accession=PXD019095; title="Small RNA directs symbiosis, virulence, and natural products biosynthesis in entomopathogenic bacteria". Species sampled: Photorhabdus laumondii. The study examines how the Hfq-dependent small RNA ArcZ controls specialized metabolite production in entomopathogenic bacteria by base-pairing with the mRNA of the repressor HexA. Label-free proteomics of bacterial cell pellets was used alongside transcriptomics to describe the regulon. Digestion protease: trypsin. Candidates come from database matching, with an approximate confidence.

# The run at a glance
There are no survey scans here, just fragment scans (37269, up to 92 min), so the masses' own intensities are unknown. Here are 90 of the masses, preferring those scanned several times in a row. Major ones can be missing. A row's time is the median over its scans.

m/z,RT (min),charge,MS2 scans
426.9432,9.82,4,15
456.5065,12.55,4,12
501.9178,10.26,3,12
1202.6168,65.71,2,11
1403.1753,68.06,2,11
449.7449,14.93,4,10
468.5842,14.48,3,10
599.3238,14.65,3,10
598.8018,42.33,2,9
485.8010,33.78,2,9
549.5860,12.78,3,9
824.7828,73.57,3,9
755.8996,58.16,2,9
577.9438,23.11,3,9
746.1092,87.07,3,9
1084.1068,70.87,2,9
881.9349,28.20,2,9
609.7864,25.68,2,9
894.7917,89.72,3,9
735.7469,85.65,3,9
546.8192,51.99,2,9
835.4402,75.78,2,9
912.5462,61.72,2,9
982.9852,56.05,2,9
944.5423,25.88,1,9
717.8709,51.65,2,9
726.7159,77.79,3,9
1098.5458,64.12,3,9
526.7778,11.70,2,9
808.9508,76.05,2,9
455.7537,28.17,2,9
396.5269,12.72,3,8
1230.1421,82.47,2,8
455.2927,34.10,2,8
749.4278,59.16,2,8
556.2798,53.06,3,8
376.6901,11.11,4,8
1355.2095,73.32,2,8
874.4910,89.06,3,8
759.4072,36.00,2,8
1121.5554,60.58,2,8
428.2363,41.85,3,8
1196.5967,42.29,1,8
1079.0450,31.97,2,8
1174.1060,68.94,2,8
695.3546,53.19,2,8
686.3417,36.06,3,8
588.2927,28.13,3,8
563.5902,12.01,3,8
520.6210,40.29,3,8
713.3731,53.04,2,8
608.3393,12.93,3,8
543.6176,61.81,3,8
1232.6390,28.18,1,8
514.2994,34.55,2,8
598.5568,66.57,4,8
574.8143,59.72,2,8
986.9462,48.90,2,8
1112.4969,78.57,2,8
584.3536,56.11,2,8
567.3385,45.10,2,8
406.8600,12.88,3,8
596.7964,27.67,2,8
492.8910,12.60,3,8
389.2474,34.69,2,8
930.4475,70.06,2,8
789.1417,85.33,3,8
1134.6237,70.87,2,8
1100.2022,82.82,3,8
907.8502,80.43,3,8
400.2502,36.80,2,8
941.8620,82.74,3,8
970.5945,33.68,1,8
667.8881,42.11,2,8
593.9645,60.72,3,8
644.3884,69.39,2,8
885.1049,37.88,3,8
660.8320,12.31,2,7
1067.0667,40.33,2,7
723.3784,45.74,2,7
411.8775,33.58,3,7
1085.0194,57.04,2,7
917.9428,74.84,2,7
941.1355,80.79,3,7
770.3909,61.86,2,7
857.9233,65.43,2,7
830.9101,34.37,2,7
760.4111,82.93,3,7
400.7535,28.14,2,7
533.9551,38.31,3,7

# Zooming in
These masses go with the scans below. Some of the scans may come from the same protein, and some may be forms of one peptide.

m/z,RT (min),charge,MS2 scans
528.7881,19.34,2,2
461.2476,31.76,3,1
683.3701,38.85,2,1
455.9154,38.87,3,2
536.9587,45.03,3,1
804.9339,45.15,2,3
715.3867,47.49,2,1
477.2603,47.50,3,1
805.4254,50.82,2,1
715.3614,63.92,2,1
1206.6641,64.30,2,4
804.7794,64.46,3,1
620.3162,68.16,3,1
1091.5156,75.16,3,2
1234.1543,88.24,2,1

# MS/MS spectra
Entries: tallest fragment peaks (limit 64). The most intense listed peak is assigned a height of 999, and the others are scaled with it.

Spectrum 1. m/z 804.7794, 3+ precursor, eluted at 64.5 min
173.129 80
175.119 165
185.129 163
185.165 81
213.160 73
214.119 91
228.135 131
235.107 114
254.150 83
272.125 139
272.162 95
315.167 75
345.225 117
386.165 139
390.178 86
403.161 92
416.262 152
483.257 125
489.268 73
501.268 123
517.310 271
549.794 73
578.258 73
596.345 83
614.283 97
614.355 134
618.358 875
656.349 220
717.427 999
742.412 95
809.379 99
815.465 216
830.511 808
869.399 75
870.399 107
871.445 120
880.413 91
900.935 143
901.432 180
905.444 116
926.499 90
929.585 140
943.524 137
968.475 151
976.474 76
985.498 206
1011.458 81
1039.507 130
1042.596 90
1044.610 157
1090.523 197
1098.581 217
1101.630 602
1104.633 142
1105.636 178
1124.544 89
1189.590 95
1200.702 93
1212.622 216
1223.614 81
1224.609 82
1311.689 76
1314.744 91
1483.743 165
Putative peptide: IGTTGAIQENINVGDVLVTTAAVR (99%)
Protein: Uridine phosphorylase (GPY51_17930, A0A6L9JMS2)
Peak labels:
| m/z | ion |
|---|---|
| 175.119 | y1 |
| 345.225 | y3 |
| 416.262 | y4 |
| 517.310 | y5 |
| 618.358 | y6 |
| 717.427 | y7 |
| 830.511 | y8 |
| 929.585 | y9 |
| 1044.610 | y10 |
| 1101.630 | y11 |
| 1200.702 | y12 |
| 1314.744 | y13 |
| 272.162 | b3 |
| 501.268 | b6 |
| 614.355 | b7 |
| 742.412 | b8 |
| 871.445 | b9 |
| 985.498 | b10 |
| 1098.581 | b11 |
| 1212.622 | b12 |
| 1311.689 | b13 |
| 1483.743 | b15 |
| 254.150 | b3-H2O |
| 483.257 | b6-H2O |
| 596.345 | b7-H2O |
| 968.475 | b10-NH3 |
| 185.129 | internal AI |
| 185.165 | internal VL-CO |
| 213.160 | internal VL |
| 214.119 | internal NV |
| 228.135 | internal NI |
| 272.125 | internal VGD |
| 386.165 | internal NVGD |

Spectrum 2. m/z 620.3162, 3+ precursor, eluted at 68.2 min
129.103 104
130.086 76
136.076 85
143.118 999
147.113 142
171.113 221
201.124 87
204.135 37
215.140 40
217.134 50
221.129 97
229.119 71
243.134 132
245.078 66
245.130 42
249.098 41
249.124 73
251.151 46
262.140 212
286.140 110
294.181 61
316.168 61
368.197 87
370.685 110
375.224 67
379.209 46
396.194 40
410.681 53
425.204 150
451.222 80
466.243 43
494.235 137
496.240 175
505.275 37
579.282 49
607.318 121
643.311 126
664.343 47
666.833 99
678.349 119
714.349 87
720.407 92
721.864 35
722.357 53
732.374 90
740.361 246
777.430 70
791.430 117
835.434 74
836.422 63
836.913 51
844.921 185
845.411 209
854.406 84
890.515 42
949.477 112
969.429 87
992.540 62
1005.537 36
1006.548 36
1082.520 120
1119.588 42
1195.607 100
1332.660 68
Putative peptide: GIDLQHLLDNPFAYDK (99%)
Protein: chitinase (GPY51_14640, A0A6L9JQQ5)
Peak labels:
| m/z | ion |
|---|---|
| 147.113 | y1 |
| 262.140 | y2 |
| 425.204 | y3 |
| 496.240 | y4 |
| 643.311 | y5 |
| 740.361 | y6 |
| 370.685 | y6(2+) |
| 854.406 | y7 |
| 969.429 | y8 |
| 1082.520 | y9 |
| 1195.607 | y10 |
| 1332.660 | y11 |
| 666.833 | y11(2+) |
| 844.921 | y14(2+) |
| 171.113 | b2 |
| 286.140 | b3 |
| 664.343 | b6 |
| 777.430 | b7 |
| 890.515 | b8 |
| 1005.537 | b9 |
| 1119.588 | b10 |
| 129.103 | y1-H2O |
| 130.086 | y1-NH3 |
| 722.357 | y6-H2O |
| 721.864 | y12-H2O(2+) |
| 143.118 | a2 |
| 201.124 | internal ID-CO |
| 217.134 | internal PF-CO |
| 229.119 | internal ID |
| 245.130 | internal PF |
| 251.151 | internal HL |
| 316.168 | internal PFA |
| 379.209 | internal LQH |
| 494.235 | internal DLQH |
| 136.076 | imm(Y) |
| 845.411 | y14(2+) isotope |
| 1006.548 | b9 isotope |

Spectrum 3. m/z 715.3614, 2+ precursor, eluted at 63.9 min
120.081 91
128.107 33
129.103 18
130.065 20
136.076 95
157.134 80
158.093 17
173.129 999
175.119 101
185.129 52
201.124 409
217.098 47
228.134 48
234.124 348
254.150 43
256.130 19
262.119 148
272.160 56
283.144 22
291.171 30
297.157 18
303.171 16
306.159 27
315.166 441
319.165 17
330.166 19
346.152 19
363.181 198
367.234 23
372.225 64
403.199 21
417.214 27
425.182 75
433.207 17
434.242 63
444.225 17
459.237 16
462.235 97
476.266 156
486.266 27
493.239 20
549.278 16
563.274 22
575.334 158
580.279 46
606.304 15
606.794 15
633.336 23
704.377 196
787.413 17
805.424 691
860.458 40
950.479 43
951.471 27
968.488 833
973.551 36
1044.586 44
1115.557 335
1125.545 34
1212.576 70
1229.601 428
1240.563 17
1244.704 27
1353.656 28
Putative peptide: SINFYTEVLGMR (99%)
Protein: Lactoylglutathione lyase (gloA, A0A6L9JFZ1)
Peak labels:
| m/z | ion |
|---|---|
| 175.119 | y1 |
| 306.159 | y2 |
| 363.181 | y3 |
| 476.266 | y4 |
| 575.334 | y5 |
| 704.377 | y6 |
| 805.424 | y7 |
| 968.488 | y8 |
| 1115.557 | y9 |
| 1229.601 | y10 |
| 201.124 | b2 |
| 315.166 | b3 |
| 462.235 | b4 |
| 158.093 | y1-NH3 |
| 346.152 | y3-NH3 |
| 459.237 | y4-NH3 |
| 787.413 | y7-H2O |
| 950.479 | y8-H2O |
| 951.471 | y8-NH3 |
| 549.278 | y9-H2O(2+) |
| 1212.576 | y10-NH3 |
| 606.304 | y10-H2O(2+) |
| 606.794 | y10-NH3(2+) |
| 297.157 | b3-H2O |
| 444.225 | b4-H2O |
| 173.129 | a2 |
| 434.242 | a4 |
| 228.134 | internal IN |
| 234.124 | internal NF-CO |
| 262.119 | internal NF |
| 330.166 | internal TEV |
| 425.182 | internal NFY |
| 120.081 | imm(F) |
| 136.076 | imm(Y) |

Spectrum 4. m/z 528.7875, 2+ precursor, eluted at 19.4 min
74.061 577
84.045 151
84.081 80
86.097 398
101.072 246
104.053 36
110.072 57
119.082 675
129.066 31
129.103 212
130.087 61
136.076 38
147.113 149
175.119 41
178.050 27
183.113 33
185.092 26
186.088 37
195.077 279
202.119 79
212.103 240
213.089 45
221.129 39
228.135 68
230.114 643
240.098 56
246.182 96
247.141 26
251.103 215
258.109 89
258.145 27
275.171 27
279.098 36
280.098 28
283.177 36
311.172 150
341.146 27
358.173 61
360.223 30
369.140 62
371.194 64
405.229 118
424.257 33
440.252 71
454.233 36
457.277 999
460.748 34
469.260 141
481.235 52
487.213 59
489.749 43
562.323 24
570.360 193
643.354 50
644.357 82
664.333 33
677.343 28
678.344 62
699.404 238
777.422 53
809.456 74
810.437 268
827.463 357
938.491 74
Putative peptide: TQQEIPNVK (99%)
Protein: Uridine phosphorylase (GPY51_17930, A0A6L9JMS2)
Peak labels:
| m/z | ion |
|---|---|
| 147.113 | y1 |
| 246.182 | y2 |
| 360.223 | y3 |
| 457.277 | y4 |
| 570.360 | y5 |
| 699.404 | y6 |
| 827.463 | y7 |
| 230.114 | b2 |
| 358.173 | b3 |
| 487.213 | b4 |
| 129.103 | y1-H2O |
| 130.087 | y1-NH3 |
| 440.252 | y4-NH3 |
| 809.456 | y7-H2O |
| 810.437 | y7-NH3 |
| 405.229 | y7-H2O(2+) |
| 938.491 | y8-NH3 |
| 469.260 | y8-H2O(2+) |
| 212.103 | b2-H2O |
| 213.089 | b2-NH3 |
| 341.146 | b3-NH3 |
| 74.061 | a1 |
| 202.119 | a2 |
| 240.098 | internal QE-H2O |
| 258.109 | internal QE |
| 311.172 | internal PNV |
| 371.194 | internal QEI |
| 424.257 | internal IPNV |
| 454.233 | internal EIPN |
| 84.045 | imm(E-H2O) |
| 84.081 | imm(K-NH3) |
| 86.097 | imm(L/I) |
| 101.072 | imm(Q) |

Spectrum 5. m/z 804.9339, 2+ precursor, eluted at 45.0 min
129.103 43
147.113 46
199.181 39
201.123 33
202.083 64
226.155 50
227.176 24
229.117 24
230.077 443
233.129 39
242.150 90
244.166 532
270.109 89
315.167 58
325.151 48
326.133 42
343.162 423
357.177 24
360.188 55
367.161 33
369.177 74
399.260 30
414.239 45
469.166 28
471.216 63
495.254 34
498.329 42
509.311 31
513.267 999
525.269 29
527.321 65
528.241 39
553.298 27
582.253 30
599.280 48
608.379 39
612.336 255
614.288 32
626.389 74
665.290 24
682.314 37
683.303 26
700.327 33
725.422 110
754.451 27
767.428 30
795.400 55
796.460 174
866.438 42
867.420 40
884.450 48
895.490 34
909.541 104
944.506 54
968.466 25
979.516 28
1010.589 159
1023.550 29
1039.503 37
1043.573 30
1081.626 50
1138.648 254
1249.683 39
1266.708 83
Putative peptide: NDLQGATLAIVPGDPK (99%)
Protein: Uridine phosphorylase (GPY51_17930, A0A6L9JMS2)
Peak labels:
| m/z | ion |
|---|---|
| 147.113 | y1 |
| 244.166 | y2 |
| 513.267 | y5 |
| 612.336 | y6 |
| 725.422 | y7 |
| 796.460 | y8 |
| 909.541 | y9 |
| 1010.589 | y10 |
| 1081.626 | y11 |
| 1138.648 | y12 |
| 1266.708 | y13 |
| 230.077 | b2 |
| 343.162 | b3 |
| 471.216 | b4 |
| 528.241 | b5 |
| 599.280 | b6 |
| 700.327 | b7 |
| 884.450 | b9 |
| 129.103 | y1-H2O |
| 226.155 | y2-H2O |
| 495.254 | y5-H2O |
| 1249.683 | y13-NH3 |
| 325.151 | b3-H2O |
| 326.133 | b3-NH3 |
| 582.253 | b6-NH3 |
| 682.314 | b7-H2O |
| 683.303 | b7-NH3 |
| 795.400 | b8-H2O |
| 866.438 | b9-H2O |
| 867.420 | b9-NH3 |
| 979.516 | b10-H2O |
| 202.083 | a2 |
| 315.167 | a3 |
| 201.123 | internal DL-CO |
| 229.117 | internal DL |
| 242.150 | internal LQ |
| 270.109 | internal PGD |
| 357.177 | internal DLQ |
| 367.161 | internal PGDP |
| 369.177 | internal VPGD |
| 399.260 | internal TLAI |

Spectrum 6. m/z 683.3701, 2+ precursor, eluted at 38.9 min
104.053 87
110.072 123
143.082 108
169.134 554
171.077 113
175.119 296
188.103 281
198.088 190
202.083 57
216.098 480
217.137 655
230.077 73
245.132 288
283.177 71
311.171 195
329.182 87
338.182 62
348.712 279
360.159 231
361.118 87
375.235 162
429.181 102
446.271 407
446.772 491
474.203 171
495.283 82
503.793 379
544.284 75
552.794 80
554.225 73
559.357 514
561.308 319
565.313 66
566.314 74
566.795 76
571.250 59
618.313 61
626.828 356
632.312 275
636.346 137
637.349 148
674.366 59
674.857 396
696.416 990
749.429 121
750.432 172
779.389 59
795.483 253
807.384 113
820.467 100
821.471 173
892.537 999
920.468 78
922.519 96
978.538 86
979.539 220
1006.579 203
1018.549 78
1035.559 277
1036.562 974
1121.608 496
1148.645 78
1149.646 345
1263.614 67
Putative peptide: LMDNPVHLASLR (99%)
Protein: Uridine phosphorylase (GPY51_17930, A0A6L9JMS2)
Peak labels:
| m/z | ion |
|---|---|
| 175.119 | y1 |
| 375.235 | y3 |
| 446.271 | y4 |
| 559.357 | y5 |
| 696.416 | y6 |
| 348.712 | y6(2+) |
| 795.483 | y7 |
| 892.537 | y8 |
| 446.772 | y8(2+) |
| 1006.579 | y9 |
| 503.793 | y9(2+) |
| 1121.608 | y10 |
| 561.308 | y10(2+) |
| 626.828 | y11(2+) |
| 245.132 | b2 |
| 360.159 | b3 |
| 474.203 | b4 |
| 571.250 | b5 |
| 807.384 | b7 |
| 920.468 | b8 |
| 495.283 | y9-NH3(2+) |
| 552.794 | y10-NH3(2+) |
| 618.313 | y11-NH3(2+) |
| 554.225 | b5-NH3 |
| 217.137 | a2 |
| 779.389 | a7 |
| 674.366 | prec-H2O(2+) |
| 674.857 | prec-NH3(2+) |
| 202.083 | internal DN-CO |
| 230.077 | internal DN |
| 311.171 | internal NPV |
| 361.118 | internal MDN |
| 104.053 | imm(M) |
| 110.072 | imm(H) |

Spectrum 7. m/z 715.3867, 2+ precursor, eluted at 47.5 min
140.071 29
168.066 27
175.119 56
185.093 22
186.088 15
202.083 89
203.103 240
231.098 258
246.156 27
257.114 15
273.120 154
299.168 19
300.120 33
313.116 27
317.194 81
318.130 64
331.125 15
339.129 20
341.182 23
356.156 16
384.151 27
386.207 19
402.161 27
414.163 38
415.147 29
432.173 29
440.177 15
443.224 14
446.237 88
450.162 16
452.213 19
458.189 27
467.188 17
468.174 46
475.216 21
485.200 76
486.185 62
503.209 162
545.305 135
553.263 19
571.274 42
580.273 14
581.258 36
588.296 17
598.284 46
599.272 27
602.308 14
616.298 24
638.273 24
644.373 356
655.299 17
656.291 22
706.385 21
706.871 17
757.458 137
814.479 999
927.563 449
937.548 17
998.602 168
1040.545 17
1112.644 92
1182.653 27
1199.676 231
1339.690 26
Putative peptide: TESNALGIVVEAAR (99%)
Protein: Uridine phosphorylase (GPY51_17930, A0A6L9JMS2)
Peak labels:
| m/z | ion |
|---|---|
| 175.119 | y1 |
| 246.156 | y2 |
| 317.194 | y3 |
| 446.237 | y4 |
| 545.305 | y5 |
| 644.373 | y6 |
| 757.458 | y7 |
| 814.479 | y8 |
| 927.563 | y9 |
| 998.602 | y10 |
| 1112.644 | y11 |
| 1199.676 | y12 |
| 231.098 | b2 |
| 318.130 | b3 |
| 432.173 | b4 |
| 503.209 | b5 |
| 616.298 | b6 |
| 1182.653 | y12-NH3 |
| 300.120 | b3-H2O |
| 414.163 | b4-H2O |
| 415.147 | b4-NH3 |
| 485.200 | b5-H2O |
| 486.185 | b5-NH3 |
| 598.284 | b6-H2O |
| 599.272 | b6-NH3 |
| 655.299 | b7-H2O |
| 656.291 | b7-NH3 |
| 203.103 | a2 |
| 475.216 | a5 |
| 588.296 | a6 |
| 706.385 | prec-H2O(2+) |
| 706.871 | prec-NH3(2+) |
| 186.088 | internal NA |
| 202.083 | internal SN |
| 273.120 | internal SNA |
| 299.168 | internal NAL |
| 313.116 | internal ESN-H2O |
| 331.125 | internal ESN |
| 386.207 | internal SNAL |
| 402.161 | internal ESNA |

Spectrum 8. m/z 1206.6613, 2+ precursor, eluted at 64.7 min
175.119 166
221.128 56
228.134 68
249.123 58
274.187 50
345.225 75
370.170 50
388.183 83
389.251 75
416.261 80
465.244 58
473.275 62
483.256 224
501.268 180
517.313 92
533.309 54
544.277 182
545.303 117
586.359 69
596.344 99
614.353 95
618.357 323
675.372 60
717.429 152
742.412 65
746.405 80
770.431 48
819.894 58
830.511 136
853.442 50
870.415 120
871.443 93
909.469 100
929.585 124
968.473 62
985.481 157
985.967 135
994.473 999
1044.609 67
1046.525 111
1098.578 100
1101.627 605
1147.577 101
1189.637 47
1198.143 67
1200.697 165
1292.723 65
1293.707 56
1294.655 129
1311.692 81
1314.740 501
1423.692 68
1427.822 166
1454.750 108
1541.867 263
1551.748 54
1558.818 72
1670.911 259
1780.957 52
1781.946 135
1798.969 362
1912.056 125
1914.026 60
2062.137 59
Same neutral mass as scan 1, in a different charge state and at about the same time. Shared peaks include scan 1's y6, y7, y8, y9, y10, y11, y12 and y13.
Putative peptide: IGTTGAIQENINVGDVLVTTAAVR (99%)
Protein: Uridine phosphorylase (GPY51_17930, A0A6L9JMS2)
Peak labels:
| m/z | ion |
|---|---|
| 175.119 | y1 |
| 274.187 | y2 |
| 345.225 | y3 |
| 416.261 | y4 |
| 517.313 | y5 |
| 618.357 | y6 |
| 717.429 | y7 |
| 830.511 | y8 |
| 929.585 | y9 |
| 1044.609 | y10 |
| 1101.627 | y11 |
| 1200.697 | y12 |
| 1314.740 | y13 |
| 1427.822 | y14 |
| 1541.867 | y15 |
| 1670.911 | y16 |
| 1798.969 | y17 |
| 1912.056 | y18 |
| 501.268 | b6 |
| 614.353 | b7 |
| 742.412 | b8 |
| 1098.578 | b11 |
| 1311.692 | b13 |
| 1780.957 | y17-H2O |
| 1781.946 | y17-NH3 |
| 483.256 | b6-H2O |
| 596.344 | b7-H2O |
| 853.442 | b9-H2O |
| 968.473 | b10-NH3 |
| 1294.655 | b13-NH3 |
| 473.275 | a6 |
| 586.359 | a7 |
| 1198.143 | prec-NH3(2+) |
| 228.134 | internal NI |

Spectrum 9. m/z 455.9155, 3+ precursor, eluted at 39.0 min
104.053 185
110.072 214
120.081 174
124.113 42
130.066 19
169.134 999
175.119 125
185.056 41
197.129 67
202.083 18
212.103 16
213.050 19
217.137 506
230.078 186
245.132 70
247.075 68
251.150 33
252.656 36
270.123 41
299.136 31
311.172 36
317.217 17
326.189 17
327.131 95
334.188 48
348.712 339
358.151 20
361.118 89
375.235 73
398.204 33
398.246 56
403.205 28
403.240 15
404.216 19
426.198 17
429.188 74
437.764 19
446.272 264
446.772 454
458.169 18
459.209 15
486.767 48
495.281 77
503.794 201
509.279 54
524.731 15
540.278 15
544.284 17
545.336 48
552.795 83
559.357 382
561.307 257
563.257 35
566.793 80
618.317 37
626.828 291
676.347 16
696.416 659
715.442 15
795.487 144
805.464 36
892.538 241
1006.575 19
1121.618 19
The same neutral mass as scan 6, in a different charge state and at about the same time. Recurring here: scan 6's y6(2+), y7, y8, y8(2+), y9, y9(2+), y10(2+) and y11(2+).
Putative peptide: LMDNPVHLASLR (99%)
Protein: Uridine phosphorylase (GPY51_17930, A0A6L9JMS2)
Peak labels:
| m/z | ion |
|---|---|
| 175.119 | y1 |
| 375.235 | y3 |
| 446.272 | y4 |
| 559.357 | y5 |
| 696.416 | y6 |
| 348.712 | y6(2+) |
| 795.487 | y7 |
| 398.246 | y7(2+) |
| 892.538 | y8 |
| 446.772 | y8(2+) |
| 1006.575 | y9 |
| 503.794 | y9(2+) |
| 561.307 | y10(2+) |
| 626.828 | y11(2+) |
| 245.132 | b2 |
| 437.764 | y8-H2O(2+) |
| 495.281 | y9-NH3(2+) |
| 552.795 | y10-NH3(2+) |
| 618.317 | y11-NH3(2+) |
| 217.137 | a2 |
| 169.134 | internal PV-CO |
| 197.129 | internal PV |
| 202.083 | internal DN-CO |
| 212.103 | internal NP |
| 230.078 | internal DN |
| 247.075 | internal MD |
| 251.150 | internal HL |
| 311.172 | internal NPV |
| 327.131 | internal DNP |
| 334.188 | internal PVH |
| 361.118 | internal MDN |
| 426.198 | internal DNPV |
| 458.169 | internal MDNP |
| 104.053 | imm(M) |
| 110.072 | imm(H) |

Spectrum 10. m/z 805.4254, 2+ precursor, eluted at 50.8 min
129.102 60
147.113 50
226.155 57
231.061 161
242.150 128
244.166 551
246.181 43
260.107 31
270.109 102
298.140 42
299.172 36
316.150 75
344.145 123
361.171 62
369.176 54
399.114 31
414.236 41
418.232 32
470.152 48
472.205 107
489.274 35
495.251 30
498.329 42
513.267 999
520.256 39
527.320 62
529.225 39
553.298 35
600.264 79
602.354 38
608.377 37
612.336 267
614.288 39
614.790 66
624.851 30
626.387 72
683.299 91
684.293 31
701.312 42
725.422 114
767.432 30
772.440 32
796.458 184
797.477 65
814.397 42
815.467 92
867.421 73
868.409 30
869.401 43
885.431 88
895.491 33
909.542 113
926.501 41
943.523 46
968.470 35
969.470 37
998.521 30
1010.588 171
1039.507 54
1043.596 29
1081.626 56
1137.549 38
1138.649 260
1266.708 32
Relative to scan 5, the neutral mass is about 0.98 Da heavier. Recurring here: scan 5's y6, y7, y8, y9, y10, y11, y12 and y13. Moved by the same mass: scan 5's b2 to 231.061, b3 to 344.145, b4 to 472.205, b5 to 529.225, b6 to 600.264.
Putative peptide: N[Deamidated]DLQGATLAIVPGDPK (98%)
Protein: Uridine phosphorylase (GPY51_17930, A0A6L9JMS2)
Peak labels:
| m/z | ion |
|---|---|
| 147.113 | y1 |
| 244.166 | y2 |
| 513.267 | y5 |
| 612.336 | y6 |
| 725.422 | y7 |
| 796.458 | y8 |
| 909.542 | y9 |
| 1010.588 | y10 |
| 1081.626 | y11 |
| 1138.649 | y12 |
| 1266.708 | y13 |
| 231.061 | b2 |
| 344.145 | b3 |
| 472.205 | b4 |
| 529.225 | b5 |
| 600.264 | b6 |
| 701.312 | b7 |
| 814.397 | b8 |
| 885.431 | b9 |
| 998.521 | b10 |
| 129.102 | y1-H2O |
| 226.155 | y2-H2O |
| 624.851 | y13-H2O(2+) |
| 683.299 | b7-H2O |
| 867.421 | b9-H2O |
| 868.409 | b9-NH3 |
| 316.150 | a3 |
| 242.150 | internal LQ |
| 270.109 | internal PGD |
| 299.172 | internal LQG |
| 369.176 | internal VPGD |
| 684.293 | b7-H2O isotope |

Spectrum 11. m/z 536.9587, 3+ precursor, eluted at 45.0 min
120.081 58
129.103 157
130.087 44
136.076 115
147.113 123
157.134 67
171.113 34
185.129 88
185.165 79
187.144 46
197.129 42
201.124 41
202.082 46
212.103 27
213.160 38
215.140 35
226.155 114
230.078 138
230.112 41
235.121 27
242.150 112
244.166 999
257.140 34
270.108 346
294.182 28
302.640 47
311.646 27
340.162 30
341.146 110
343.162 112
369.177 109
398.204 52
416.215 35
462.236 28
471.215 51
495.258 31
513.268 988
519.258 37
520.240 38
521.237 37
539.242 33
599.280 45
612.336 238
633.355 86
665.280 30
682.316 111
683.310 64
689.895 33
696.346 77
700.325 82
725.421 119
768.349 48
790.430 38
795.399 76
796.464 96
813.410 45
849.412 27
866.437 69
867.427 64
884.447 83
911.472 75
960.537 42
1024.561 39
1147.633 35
The same neutral mass as scan 5, in a different charge state and at about the same time. Shared peaks include that scan's b7, b9, y1, y2, y5, y6, y7 and y8.
Putative peptide: NDLQGATLAIVPGDPK (99%)
Protein: Uridine phosphorylase (GPY51_17930, A0A6L9JMS2)
Peak labels:
| m/z | ion |
|---|---|
| 147.113 | y1 |
| 244.166 | y2 |
| 416.215 | y4 |
| 513.268 | y5 |
| 257.140 | y5(2+) |
| 612.336 | y6 |
| 725.421 | y7 |
| 796.464 | y8 |
| 230.078 | b2 |
| 343.162 | b3 |
| 471.215 | b4 |
| 599.280 | b6 |
| 700.325 | b7 |
| 813.410 | b8 |
| 884.447 | b9 |
| 129.103 | y1-H2O |
| 130.087 | y1-NH3 |
| 226.155 | y2-H2O |
| 398.204 | y4-H2O |
| 495.258 | y5-H2O |
| 682.316 | b7-H2O |
| 795.399 | b8-H2O |
| 866.437 | b9-H2O |
| 867.427 | b9-NH3 |
| 202.082 | a2 |
| 157.134 | internal LA-CO |
| 185.129 | internal LA |
| 185.165 | internal IV-CO |
| 187.144 | internal TL-CO |
| 197.129 | internal VP |
| 212.103 | internal GAT-H2O |
| 213.160 | internal IV |
| 215.140 | internal TL |
| 230.112 | internal GAT |
| 242.150 | internal LQ |
| 270.108 | internal PGD |
| 369.177 | internal VPGD |
| 683.310 | b7-H2O isotope |

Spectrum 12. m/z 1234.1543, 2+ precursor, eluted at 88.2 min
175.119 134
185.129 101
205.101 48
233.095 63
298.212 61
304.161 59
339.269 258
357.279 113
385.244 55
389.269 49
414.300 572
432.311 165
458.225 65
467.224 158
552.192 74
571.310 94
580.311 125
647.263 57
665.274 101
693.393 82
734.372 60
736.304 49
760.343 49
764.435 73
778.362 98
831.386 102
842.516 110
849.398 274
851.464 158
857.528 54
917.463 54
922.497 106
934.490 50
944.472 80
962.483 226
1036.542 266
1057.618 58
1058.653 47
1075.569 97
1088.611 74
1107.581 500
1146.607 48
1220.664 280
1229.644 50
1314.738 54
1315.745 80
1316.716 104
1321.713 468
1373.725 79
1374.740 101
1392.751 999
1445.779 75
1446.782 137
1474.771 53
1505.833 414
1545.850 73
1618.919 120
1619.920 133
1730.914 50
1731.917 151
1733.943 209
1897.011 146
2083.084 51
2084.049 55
Putative peptide: ALLSGEYDLIATLANASALLYER (99%)
Protein: GAF domain-containing protein (GPY51_20535, A0A6L9JU05)
Peak labels:
| m/z | ion |
|---|---|
| 175.119 | y1 |
| 304.161 | y2 |
| 467.224 | y3 |
| 580.311 | y4 |
| 693.393 | y5 |
| 764.435 | y6 |
| 851.464 | y7 |
| 922.497 | y8 |
| 1036.542 | y9 |
| 1107.581 | y10 |
| 1220.664 | y11 |
| 1321.713 | y12 |
| 1392.751 | y13 |
| 1505.833 | y14 |
| 1618.919 | y15 |
| 1733.943 | y16 |
| 1897.011 | y17 |
| 2083.084 | y19 |
| 185.129 | b2 |
| 298.212 | b3 |
| 385.244 | b4 |
| 571.310 | b6 |
| 734.372 | b7 |
| 849.398 | b8 |
| 962.483 | b9 |
| 1075.569 | b10 |
| 1146.607 | b11 |
| 1374.740 | y13-H2O |
| 831.386 | b8-H2O |
| 944.472 | b9-H2O |
| 1229.644 | b12-H2O |
| 934.490 | a9 |
| 1619.920 | y15 isotope |
Likely co-fragmented peptide: LTYTGSLGEVMQESIQAALTVVR, 2+, precursor 1233.65. Ions: y8 857.528, y12 1314.738, y13 1445.779, y16 1730.914

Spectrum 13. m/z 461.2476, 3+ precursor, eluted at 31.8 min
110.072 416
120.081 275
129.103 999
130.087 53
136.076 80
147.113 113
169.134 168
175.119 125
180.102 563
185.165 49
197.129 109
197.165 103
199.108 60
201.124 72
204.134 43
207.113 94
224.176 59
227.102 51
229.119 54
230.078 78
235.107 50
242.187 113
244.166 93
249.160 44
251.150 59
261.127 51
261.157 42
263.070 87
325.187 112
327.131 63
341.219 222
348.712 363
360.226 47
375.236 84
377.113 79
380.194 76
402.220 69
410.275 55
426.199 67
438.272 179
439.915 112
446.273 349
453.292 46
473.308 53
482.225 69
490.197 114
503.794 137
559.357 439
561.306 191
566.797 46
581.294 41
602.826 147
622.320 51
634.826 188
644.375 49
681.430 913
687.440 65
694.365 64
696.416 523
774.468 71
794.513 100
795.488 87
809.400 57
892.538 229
Compared with scan 6, this peptide measures about 16.00 Da heavier. Shared peaks include that scan's y4, y5, y6, y6(2+), y7, y8, y9(2+) and y10(2+). Shifted by that mass, divided by the ion's charge: scan 6's b2 to 261.127, b4 to 490.197, y11(2+) to 634.826.
Putative peptide: LM[Oxidation]DNPVHLASLR (99%)
Protein: Uridine phosphorylase (GPY51_17930, A0A6L9JMS2)
Peak labels:
| m/z | ion |
|---|---|
| 175.119 | y1 |
| 375.236 | y3 |
| 446.273 | y4 |
| 559.357 | y5 |
| 696.416 | y6 |
| 348.712 | y6(2+) |
| 795.488 | y7 |
| 892.538 | y8 |
| 503.794 | y9(2+) |
| 561.306 | y10(2+) |
| 634.826 | y11(2+) |
| 261.127 | b2 |
| 490.197 | b4 |
| 602.826 | y11-CH4SO(2+) |
| 197.129 | b2-CH4SO |
| 426.199 | b4-CH4SO |
| 622.320 | b6-CH4SO |
| 439.915 | prec-CH4SO(3+) |
| 327.131 | internal DNP |
| 377.113 | internal M[Oxidation]DN |
| 110.072 | imm(H) |

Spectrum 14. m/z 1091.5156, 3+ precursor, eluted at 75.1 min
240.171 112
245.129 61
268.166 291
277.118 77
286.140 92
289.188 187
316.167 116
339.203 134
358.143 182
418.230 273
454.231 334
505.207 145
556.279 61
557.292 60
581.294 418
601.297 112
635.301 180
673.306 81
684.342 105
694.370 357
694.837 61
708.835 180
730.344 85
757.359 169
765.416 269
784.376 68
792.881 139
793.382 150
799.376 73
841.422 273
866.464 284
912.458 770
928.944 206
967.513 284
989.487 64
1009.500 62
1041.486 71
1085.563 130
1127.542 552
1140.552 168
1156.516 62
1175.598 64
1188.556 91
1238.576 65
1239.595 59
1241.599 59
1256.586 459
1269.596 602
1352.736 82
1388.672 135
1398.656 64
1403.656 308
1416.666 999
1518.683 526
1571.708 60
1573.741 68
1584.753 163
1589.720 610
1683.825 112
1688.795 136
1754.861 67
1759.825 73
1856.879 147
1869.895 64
Putative peptide: LDGASLHFAPMEFPAVADFEC[Carbamidomethyl]TTALYEAAK (99%)
Protein: Uridine phosphorylase (GPY51_17930, A0A6L9JMS2)
Peak labels:
| m/z | ion |
|---|---|
| 289.188 | y3 |
| 418.230 | y4 |
| 581.294 | y5 |
| 765.416 | y7 |
| 866.464 | y8 |
| 967.513 | y9 |
| 1127.542 | y10 |
| 1256.586 | y11 |
| 1403.656 | y12 |
| 1518.683 | y13 |
| 1589.720 | y14 |
| 1688.795 | y15 |
| 1759.825 | y16 |
| 1856.879 | y17 |
| 928.944 | y17(2+) |
| 286.140 | b3 |
| 557.292 | b6 |
| 841.422 | b8 |
| 912.458 | b9 |
| 1140.552 | b11 |
| 1269.596 | b12 |
| 635.301 | b12(2+) |
| 1416.666 | b13 |
| 708.835 | b13(2+) |
| 757.359 | b14(2+) |
| 1584.753 | b15 |
| 792.881 | b15(2+) |
| 1683.825 | b16 |
| 1754.861 | b17 |
| 1869.895 | b18 |
| 1238.576 | y11-H2O |
| 1571.708 | y14-H2O |
| 1398.656 | b13-H2O |
| 1241.599 | a12 |
| 1388.672 | a13 |
| 245.129 | internal FP |
| 268.166 | internal PAV |
| 277.118 | internal EF |
| 316.167 | internal FAP |
| 339.203 | internal PAVA |
| 358.143 | internal PME |
| 454.231 | internal PAVAD |
| 505.207 | internal PMEF |
| 601.297 | internal PAVADF |
| 673.306 | internal PMEFPA |
| 793.382 | b15(2+) isotope |
| 1239.595 | y11-H2O isotope |

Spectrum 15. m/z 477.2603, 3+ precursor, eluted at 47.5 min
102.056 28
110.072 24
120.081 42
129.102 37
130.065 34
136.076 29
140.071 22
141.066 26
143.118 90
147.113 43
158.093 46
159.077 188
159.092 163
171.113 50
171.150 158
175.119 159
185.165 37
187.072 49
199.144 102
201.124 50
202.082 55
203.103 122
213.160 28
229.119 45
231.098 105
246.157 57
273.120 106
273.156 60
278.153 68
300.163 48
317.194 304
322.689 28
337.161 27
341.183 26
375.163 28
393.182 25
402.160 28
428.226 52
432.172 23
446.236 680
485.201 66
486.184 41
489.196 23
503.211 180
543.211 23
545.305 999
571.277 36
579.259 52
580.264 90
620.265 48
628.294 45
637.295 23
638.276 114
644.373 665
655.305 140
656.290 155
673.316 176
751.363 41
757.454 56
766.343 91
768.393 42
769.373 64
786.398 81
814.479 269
Same neutral mass as scan 7, in a different charge state and at about the same time. Shared peaks include that scan's y1, y2, y3, y4, y5, y6, y7 and y8.
Putative peptide: TESNALGIVVEAAR (99%)
Protein: Uridine phosphorylase (GPY51_17930, A0A6L9JMS2)
Peak labels:
| m/z | ion |
|---|---|
| 175.119 | y1 |
| 246.157 | y2 |
| 317.194 | y3 |
| 446.236 | y4 |
| 545.305 | y5 |
| 273.156 | y5(2+) |
| 644.373 | y6 |
| 322.689 | y6(2+) |
| 757.454 | y7 |
| 814.479 | y8 |
| 231.098 | b2 |
| 432.172 | b4 |
| 503.211 | b5 |
| 673.316 | b7 |
| 786.398 | b8 |
| 158.093 | y1-NH3 |
| 428.226 | y4-H2O |
| 485.201 | b5-H2O |
| 486.184 | b5-NH3 |
| 655.305 | b7-H2O |
| 656.290 | b7-NH3 |
| 768.393 | b8-H2O |
| 769.373 | b8-NH3 |
| 203.103 | a2 |
| 143.118 | internal LG-CO |
| 171.113 | internal LG |
| 171.150 | internal VV-CO |
| 185.165 | internal IV-CO |
| 199.144 | internal VV |
| 201.124 | internal VE-CO |
| 202.082 | internal SN |
| 213.160 | internal IV |
| 229.119 | internal VE |
| 273.120 | internal SNA |
| 402.160 | internal ESNA |
| 102.056 | imm(E) |

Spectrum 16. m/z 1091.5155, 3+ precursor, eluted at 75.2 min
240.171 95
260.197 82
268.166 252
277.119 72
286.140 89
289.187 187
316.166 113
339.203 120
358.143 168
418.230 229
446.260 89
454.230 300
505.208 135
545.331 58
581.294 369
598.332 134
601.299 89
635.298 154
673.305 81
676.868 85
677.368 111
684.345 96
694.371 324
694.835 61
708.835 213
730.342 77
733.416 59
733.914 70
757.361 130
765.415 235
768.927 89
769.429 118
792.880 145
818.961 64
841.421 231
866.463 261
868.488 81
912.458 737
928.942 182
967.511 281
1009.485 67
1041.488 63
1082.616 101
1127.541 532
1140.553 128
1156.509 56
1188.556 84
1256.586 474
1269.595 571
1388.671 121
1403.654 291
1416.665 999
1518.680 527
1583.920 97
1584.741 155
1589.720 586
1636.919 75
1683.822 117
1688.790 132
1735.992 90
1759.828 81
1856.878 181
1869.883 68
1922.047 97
Same precursor as scan 14 and at about the same time. Shared peaks include that scan's y11, y12, y13, y14, y15, y16, y17 and y17(2+).
Putative peptide: LDGASLHFAPMEFPAVADFEC[Carbamidomethyl]TTALYEAAK (99%)
Protein: Uridine phosphorylase (GPY51_17930, A0A6L9JMS2)
Peak labels:
| m/z | ion |
|---|---|
| 289.187 | y3 |
| 418.230 | y4 |
| 581.294 | y5 |
| 765.415 | y7 |
| 866.463 | y8 |
| 967.511 | y9 |
| 1127.541 | y10 |
| 1256.586 | y11 |
| 1403.654 | y12 |
| 1518.680 | y13 |
| 1589.720 | y14 |
| 1688.790 | y15 |
| 1759.828 | y16 |
| 1856.878 | y17 |
| 928.942 | y17(2+) |
| 286.140 | b3 |
| 841.421 | b8 |
| 912.458 | b9 |
| 1140.553 | b11 |
| 1269.595 | b12 |
| 635.298 | b12(2+) |
| 1416.665 | b13 |
| 708.835 | b13(2+) |
| 757.361 | b14(2+) |
| 1584.741 | b15 |
| 792.880 | b15(2+) |
| 1683.822 | b16 |
| 1869.883 | b18 |
| 1388.671 | a13 |
| 268.166 | internal PAV |
| 277.119 | internal EF |
| 316.166 | internal FAP |
| 339.203 | internal PAVA |
| 358.143 | internal PME |
| 454.230 | internal PAVAD |
| 505.208 | internal PMEF |
| 601.299 | internal PAVADF |
| 673.305 | internal PMEFPA |

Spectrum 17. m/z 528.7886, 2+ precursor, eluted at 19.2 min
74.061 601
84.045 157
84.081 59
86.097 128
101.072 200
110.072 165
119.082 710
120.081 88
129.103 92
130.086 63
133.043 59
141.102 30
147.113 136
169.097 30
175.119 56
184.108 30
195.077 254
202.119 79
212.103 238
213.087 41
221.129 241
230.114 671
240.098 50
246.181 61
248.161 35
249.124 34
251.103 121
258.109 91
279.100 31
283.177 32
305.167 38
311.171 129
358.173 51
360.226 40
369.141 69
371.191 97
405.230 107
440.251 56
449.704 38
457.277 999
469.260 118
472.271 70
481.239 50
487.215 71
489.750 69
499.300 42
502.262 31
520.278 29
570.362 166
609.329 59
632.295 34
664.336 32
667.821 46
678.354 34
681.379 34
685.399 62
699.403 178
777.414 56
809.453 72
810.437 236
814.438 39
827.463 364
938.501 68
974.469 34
Same precursor as scan 4 and at about the same time. The peaks in common include that scan's b4, y1, y2, y3, y4, y5, y6 and y7.
Putative peptide: TQQEIPNVK (99%)
Protein: Uridine phosphorylase (GPY51_17930, A0A6L9JMS2)
Peak labels:
| m/z | ion |
|---|---|
| 147.113 | y1 |
| 246.181 | y2 |
| 360.226 | y3 |
| 457.277 | y4 |
| 570.362 | y5 |
| 699.403 | y6 |
| 827.463 | y7 |
| 230.114 | b2 |
| 358.173 | b3 |
| 487.215 | b4 |
| 129.103 | y1-H2O |
| 130.086 | y1-NH3 |
| 440.251 | y4-NH3 |
| 809.453 | y7-H2O |
| 810.437 | y7-NH3 |
| 405.230 | y7-H2O(2+) |
| 938.501 | y8-NH3 |
| 469.260 | y8-H2O(2+) |
| 212.103 | b2-H2O |
| 213.087 | b2-NH3 |
| 74.061 | a1 |
| 202.119 | a2 |
| 520.278 | prec-NH3(2+) |
| 240.098 | internal QE-H2O |
| 258.109 | internal QE |
| 311.171 | internal PNV |
| 371.191 | internal QEI |
| 84.045 | imm(E-H2O) |
| 84.081 | imm(K-NH3) |
| 86.097 | imm(L/I) |
| 101.072 | imm(Q) |

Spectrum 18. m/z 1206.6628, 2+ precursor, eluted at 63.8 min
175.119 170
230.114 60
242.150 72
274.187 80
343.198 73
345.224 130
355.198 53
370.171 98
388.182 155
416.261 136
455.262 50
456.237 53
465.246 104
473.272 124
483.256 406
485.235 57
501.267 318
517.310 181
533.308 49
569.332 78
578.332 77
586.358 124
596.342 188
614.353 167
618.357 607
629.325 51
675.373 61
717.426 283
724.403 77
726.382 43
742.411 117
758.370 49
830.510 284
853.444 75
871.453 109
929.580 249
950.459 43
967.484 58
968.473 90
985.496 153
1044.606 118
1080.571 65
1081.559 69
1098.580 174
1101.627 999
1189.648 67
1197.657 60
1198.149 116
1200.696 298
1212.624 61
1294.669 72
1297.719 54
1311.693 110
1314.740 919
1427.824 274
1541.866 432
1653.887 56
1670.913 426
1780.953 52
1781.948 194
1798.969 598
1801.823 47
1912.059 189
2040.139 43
Same precursor as scan 8. Recurring here: scan 8's y11, y12, y13, y14, y15, y16, y17 and y18.
Putative peptide: IGTTGAIQENINVGDVLVTTAAVR (99%)
Protein: Uridine phosphorylase (GPY51_17930, A0A6L9JMS2)
Peak labels:
| m/z | ion |
|---|---|
| 175.119 | y1 |
| 274.187 | y2 |
| 345.224 | y3 |
| 416.261 | y4 |
| 517.310 | y5 |
| 618.357 | y6 |
| 717.426 | y7 |
| 830.510 | y8 |
| 929.580 | y9 |
| 1044.606 | y10 |
| 1101.627 | y11 |
| 1200.696 | y12 |
| 1314.740 | y13 |
| 1427.824 | y14 |
| 1541.866 | y15 |
| 1670.913 | y16 |
| 1798.969 | y17 |
| 1912.059 | y18 |
| 501.267 | b6 |
| 614.353 | b7 |
| 742.411 | b8 |
| 871.453 | b9 |
| 985.496 | b10 |
| 1098.580 | b11 |
| 1212.624 | b12 |
| 1311.693 | b13 |
| 1297.719 | y13-NH3 |
| 1653.887 | y16-NH3 |
| 1780.953 | y17-H2O |
| 1781.948 | y17-NH3 |
| 355.198 | b4-H2O |
| 483.256 | b6-H2O |
| 596.342 | b7-H2O |
| 724.403 | b8-H2O |
| 853.444 | b9-H2O |
| 967.484 | b10-H2O |
| 968.473 | b10-NH3 |
| 1080.571 | b11-H2O |
| 1081.559 | b11-NH3 |
| 1294.669 | b13-NH3 |
| 473.272 | a6 |
| 586.358 | a7 |
| 1197.657 | prec-H2O(2+) |
| 1198.149 | prec-NH3(2+) |
| 230.114 | internal TGA |
| 242.150 | internal IQ |
| 343.198 | internal TGAI |
| 485.235 | internal IQEN |

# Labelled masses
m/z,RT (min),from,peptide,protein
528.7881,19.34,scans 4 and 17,TQQEIPNVK,Uridine phosphorylase (A0A6L9JMS2)
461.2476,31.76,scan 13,LM[Oxidation]DNPVHLASLR,Uridine phosphorylase (A0A6L9JMS2)
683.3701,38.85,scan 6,LMDNPVHLASLR,Uridine phosphorylase (A0A6L9JMS2)
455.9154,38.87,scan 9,LMDNPVHLASLR,Uridine phosphorylase (A0A6L9JMS2)
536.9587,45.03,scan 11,NDLQGATLAIVPGDPK,Uridine phosphorylase (A0A6L9JMS2)
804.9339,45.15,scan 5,NDLQGATLAIVPGDPK,Uridine phosphorylase (A0A6L9JMS2)
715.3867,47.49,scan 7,TESNALGIVVEAAR,Uridine phosphorylase (A0A6L9JMS2)
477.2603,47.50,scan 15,TESNALGIVVEAAR,Uridine phosphorylase (A0A6L9JMS2)
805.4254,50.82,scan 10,N[Deamidated]DLQGATLAIVPGDPK,Uridine phosphorylase (A0A6L9JMS2)
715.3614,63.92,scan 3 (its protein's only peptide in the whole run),SINFYTEVLGMR,gloA (rests on one peptide)
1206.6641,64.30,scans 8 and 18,IGTTGAIQENINVGDVLVTTAAVR,Uridine phosphorylase (A0A6L9JMS2)
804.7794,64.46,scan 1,IGTTGAIQENINVGDVLVTTAAVR,Uridine phosphorylase (A0A6L9JMS2)
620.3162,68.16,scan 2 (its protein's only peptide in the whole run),GIDLQHLLDNPFAYDK,chitinase (A0A6L9JQQ5) (rests on one peptide)
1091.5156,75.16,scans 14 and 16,LDGASLHFAPMEFPAVADFEC[Carbamidomethyl]TTALYEAAK,Uridine phosphorylase (A0A6L9JMS2)
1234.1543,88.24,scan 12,ALLSGEYDLIATLANASALLYER,GAF domain-containing protein (A0A6L9JU05)

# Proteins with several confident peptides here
- Scans 1, 4, 5, 6, 7, 8, 9, 10, 11, 13, 14, 15, 16, 17 and 18: 6 peptides of Uridine phosphorylase (GPY51_17930, A0A6L9JMS2). These scans cover residues 12-27, 35-46, 90-143, 222-230 and 235-248 of its 251 residues.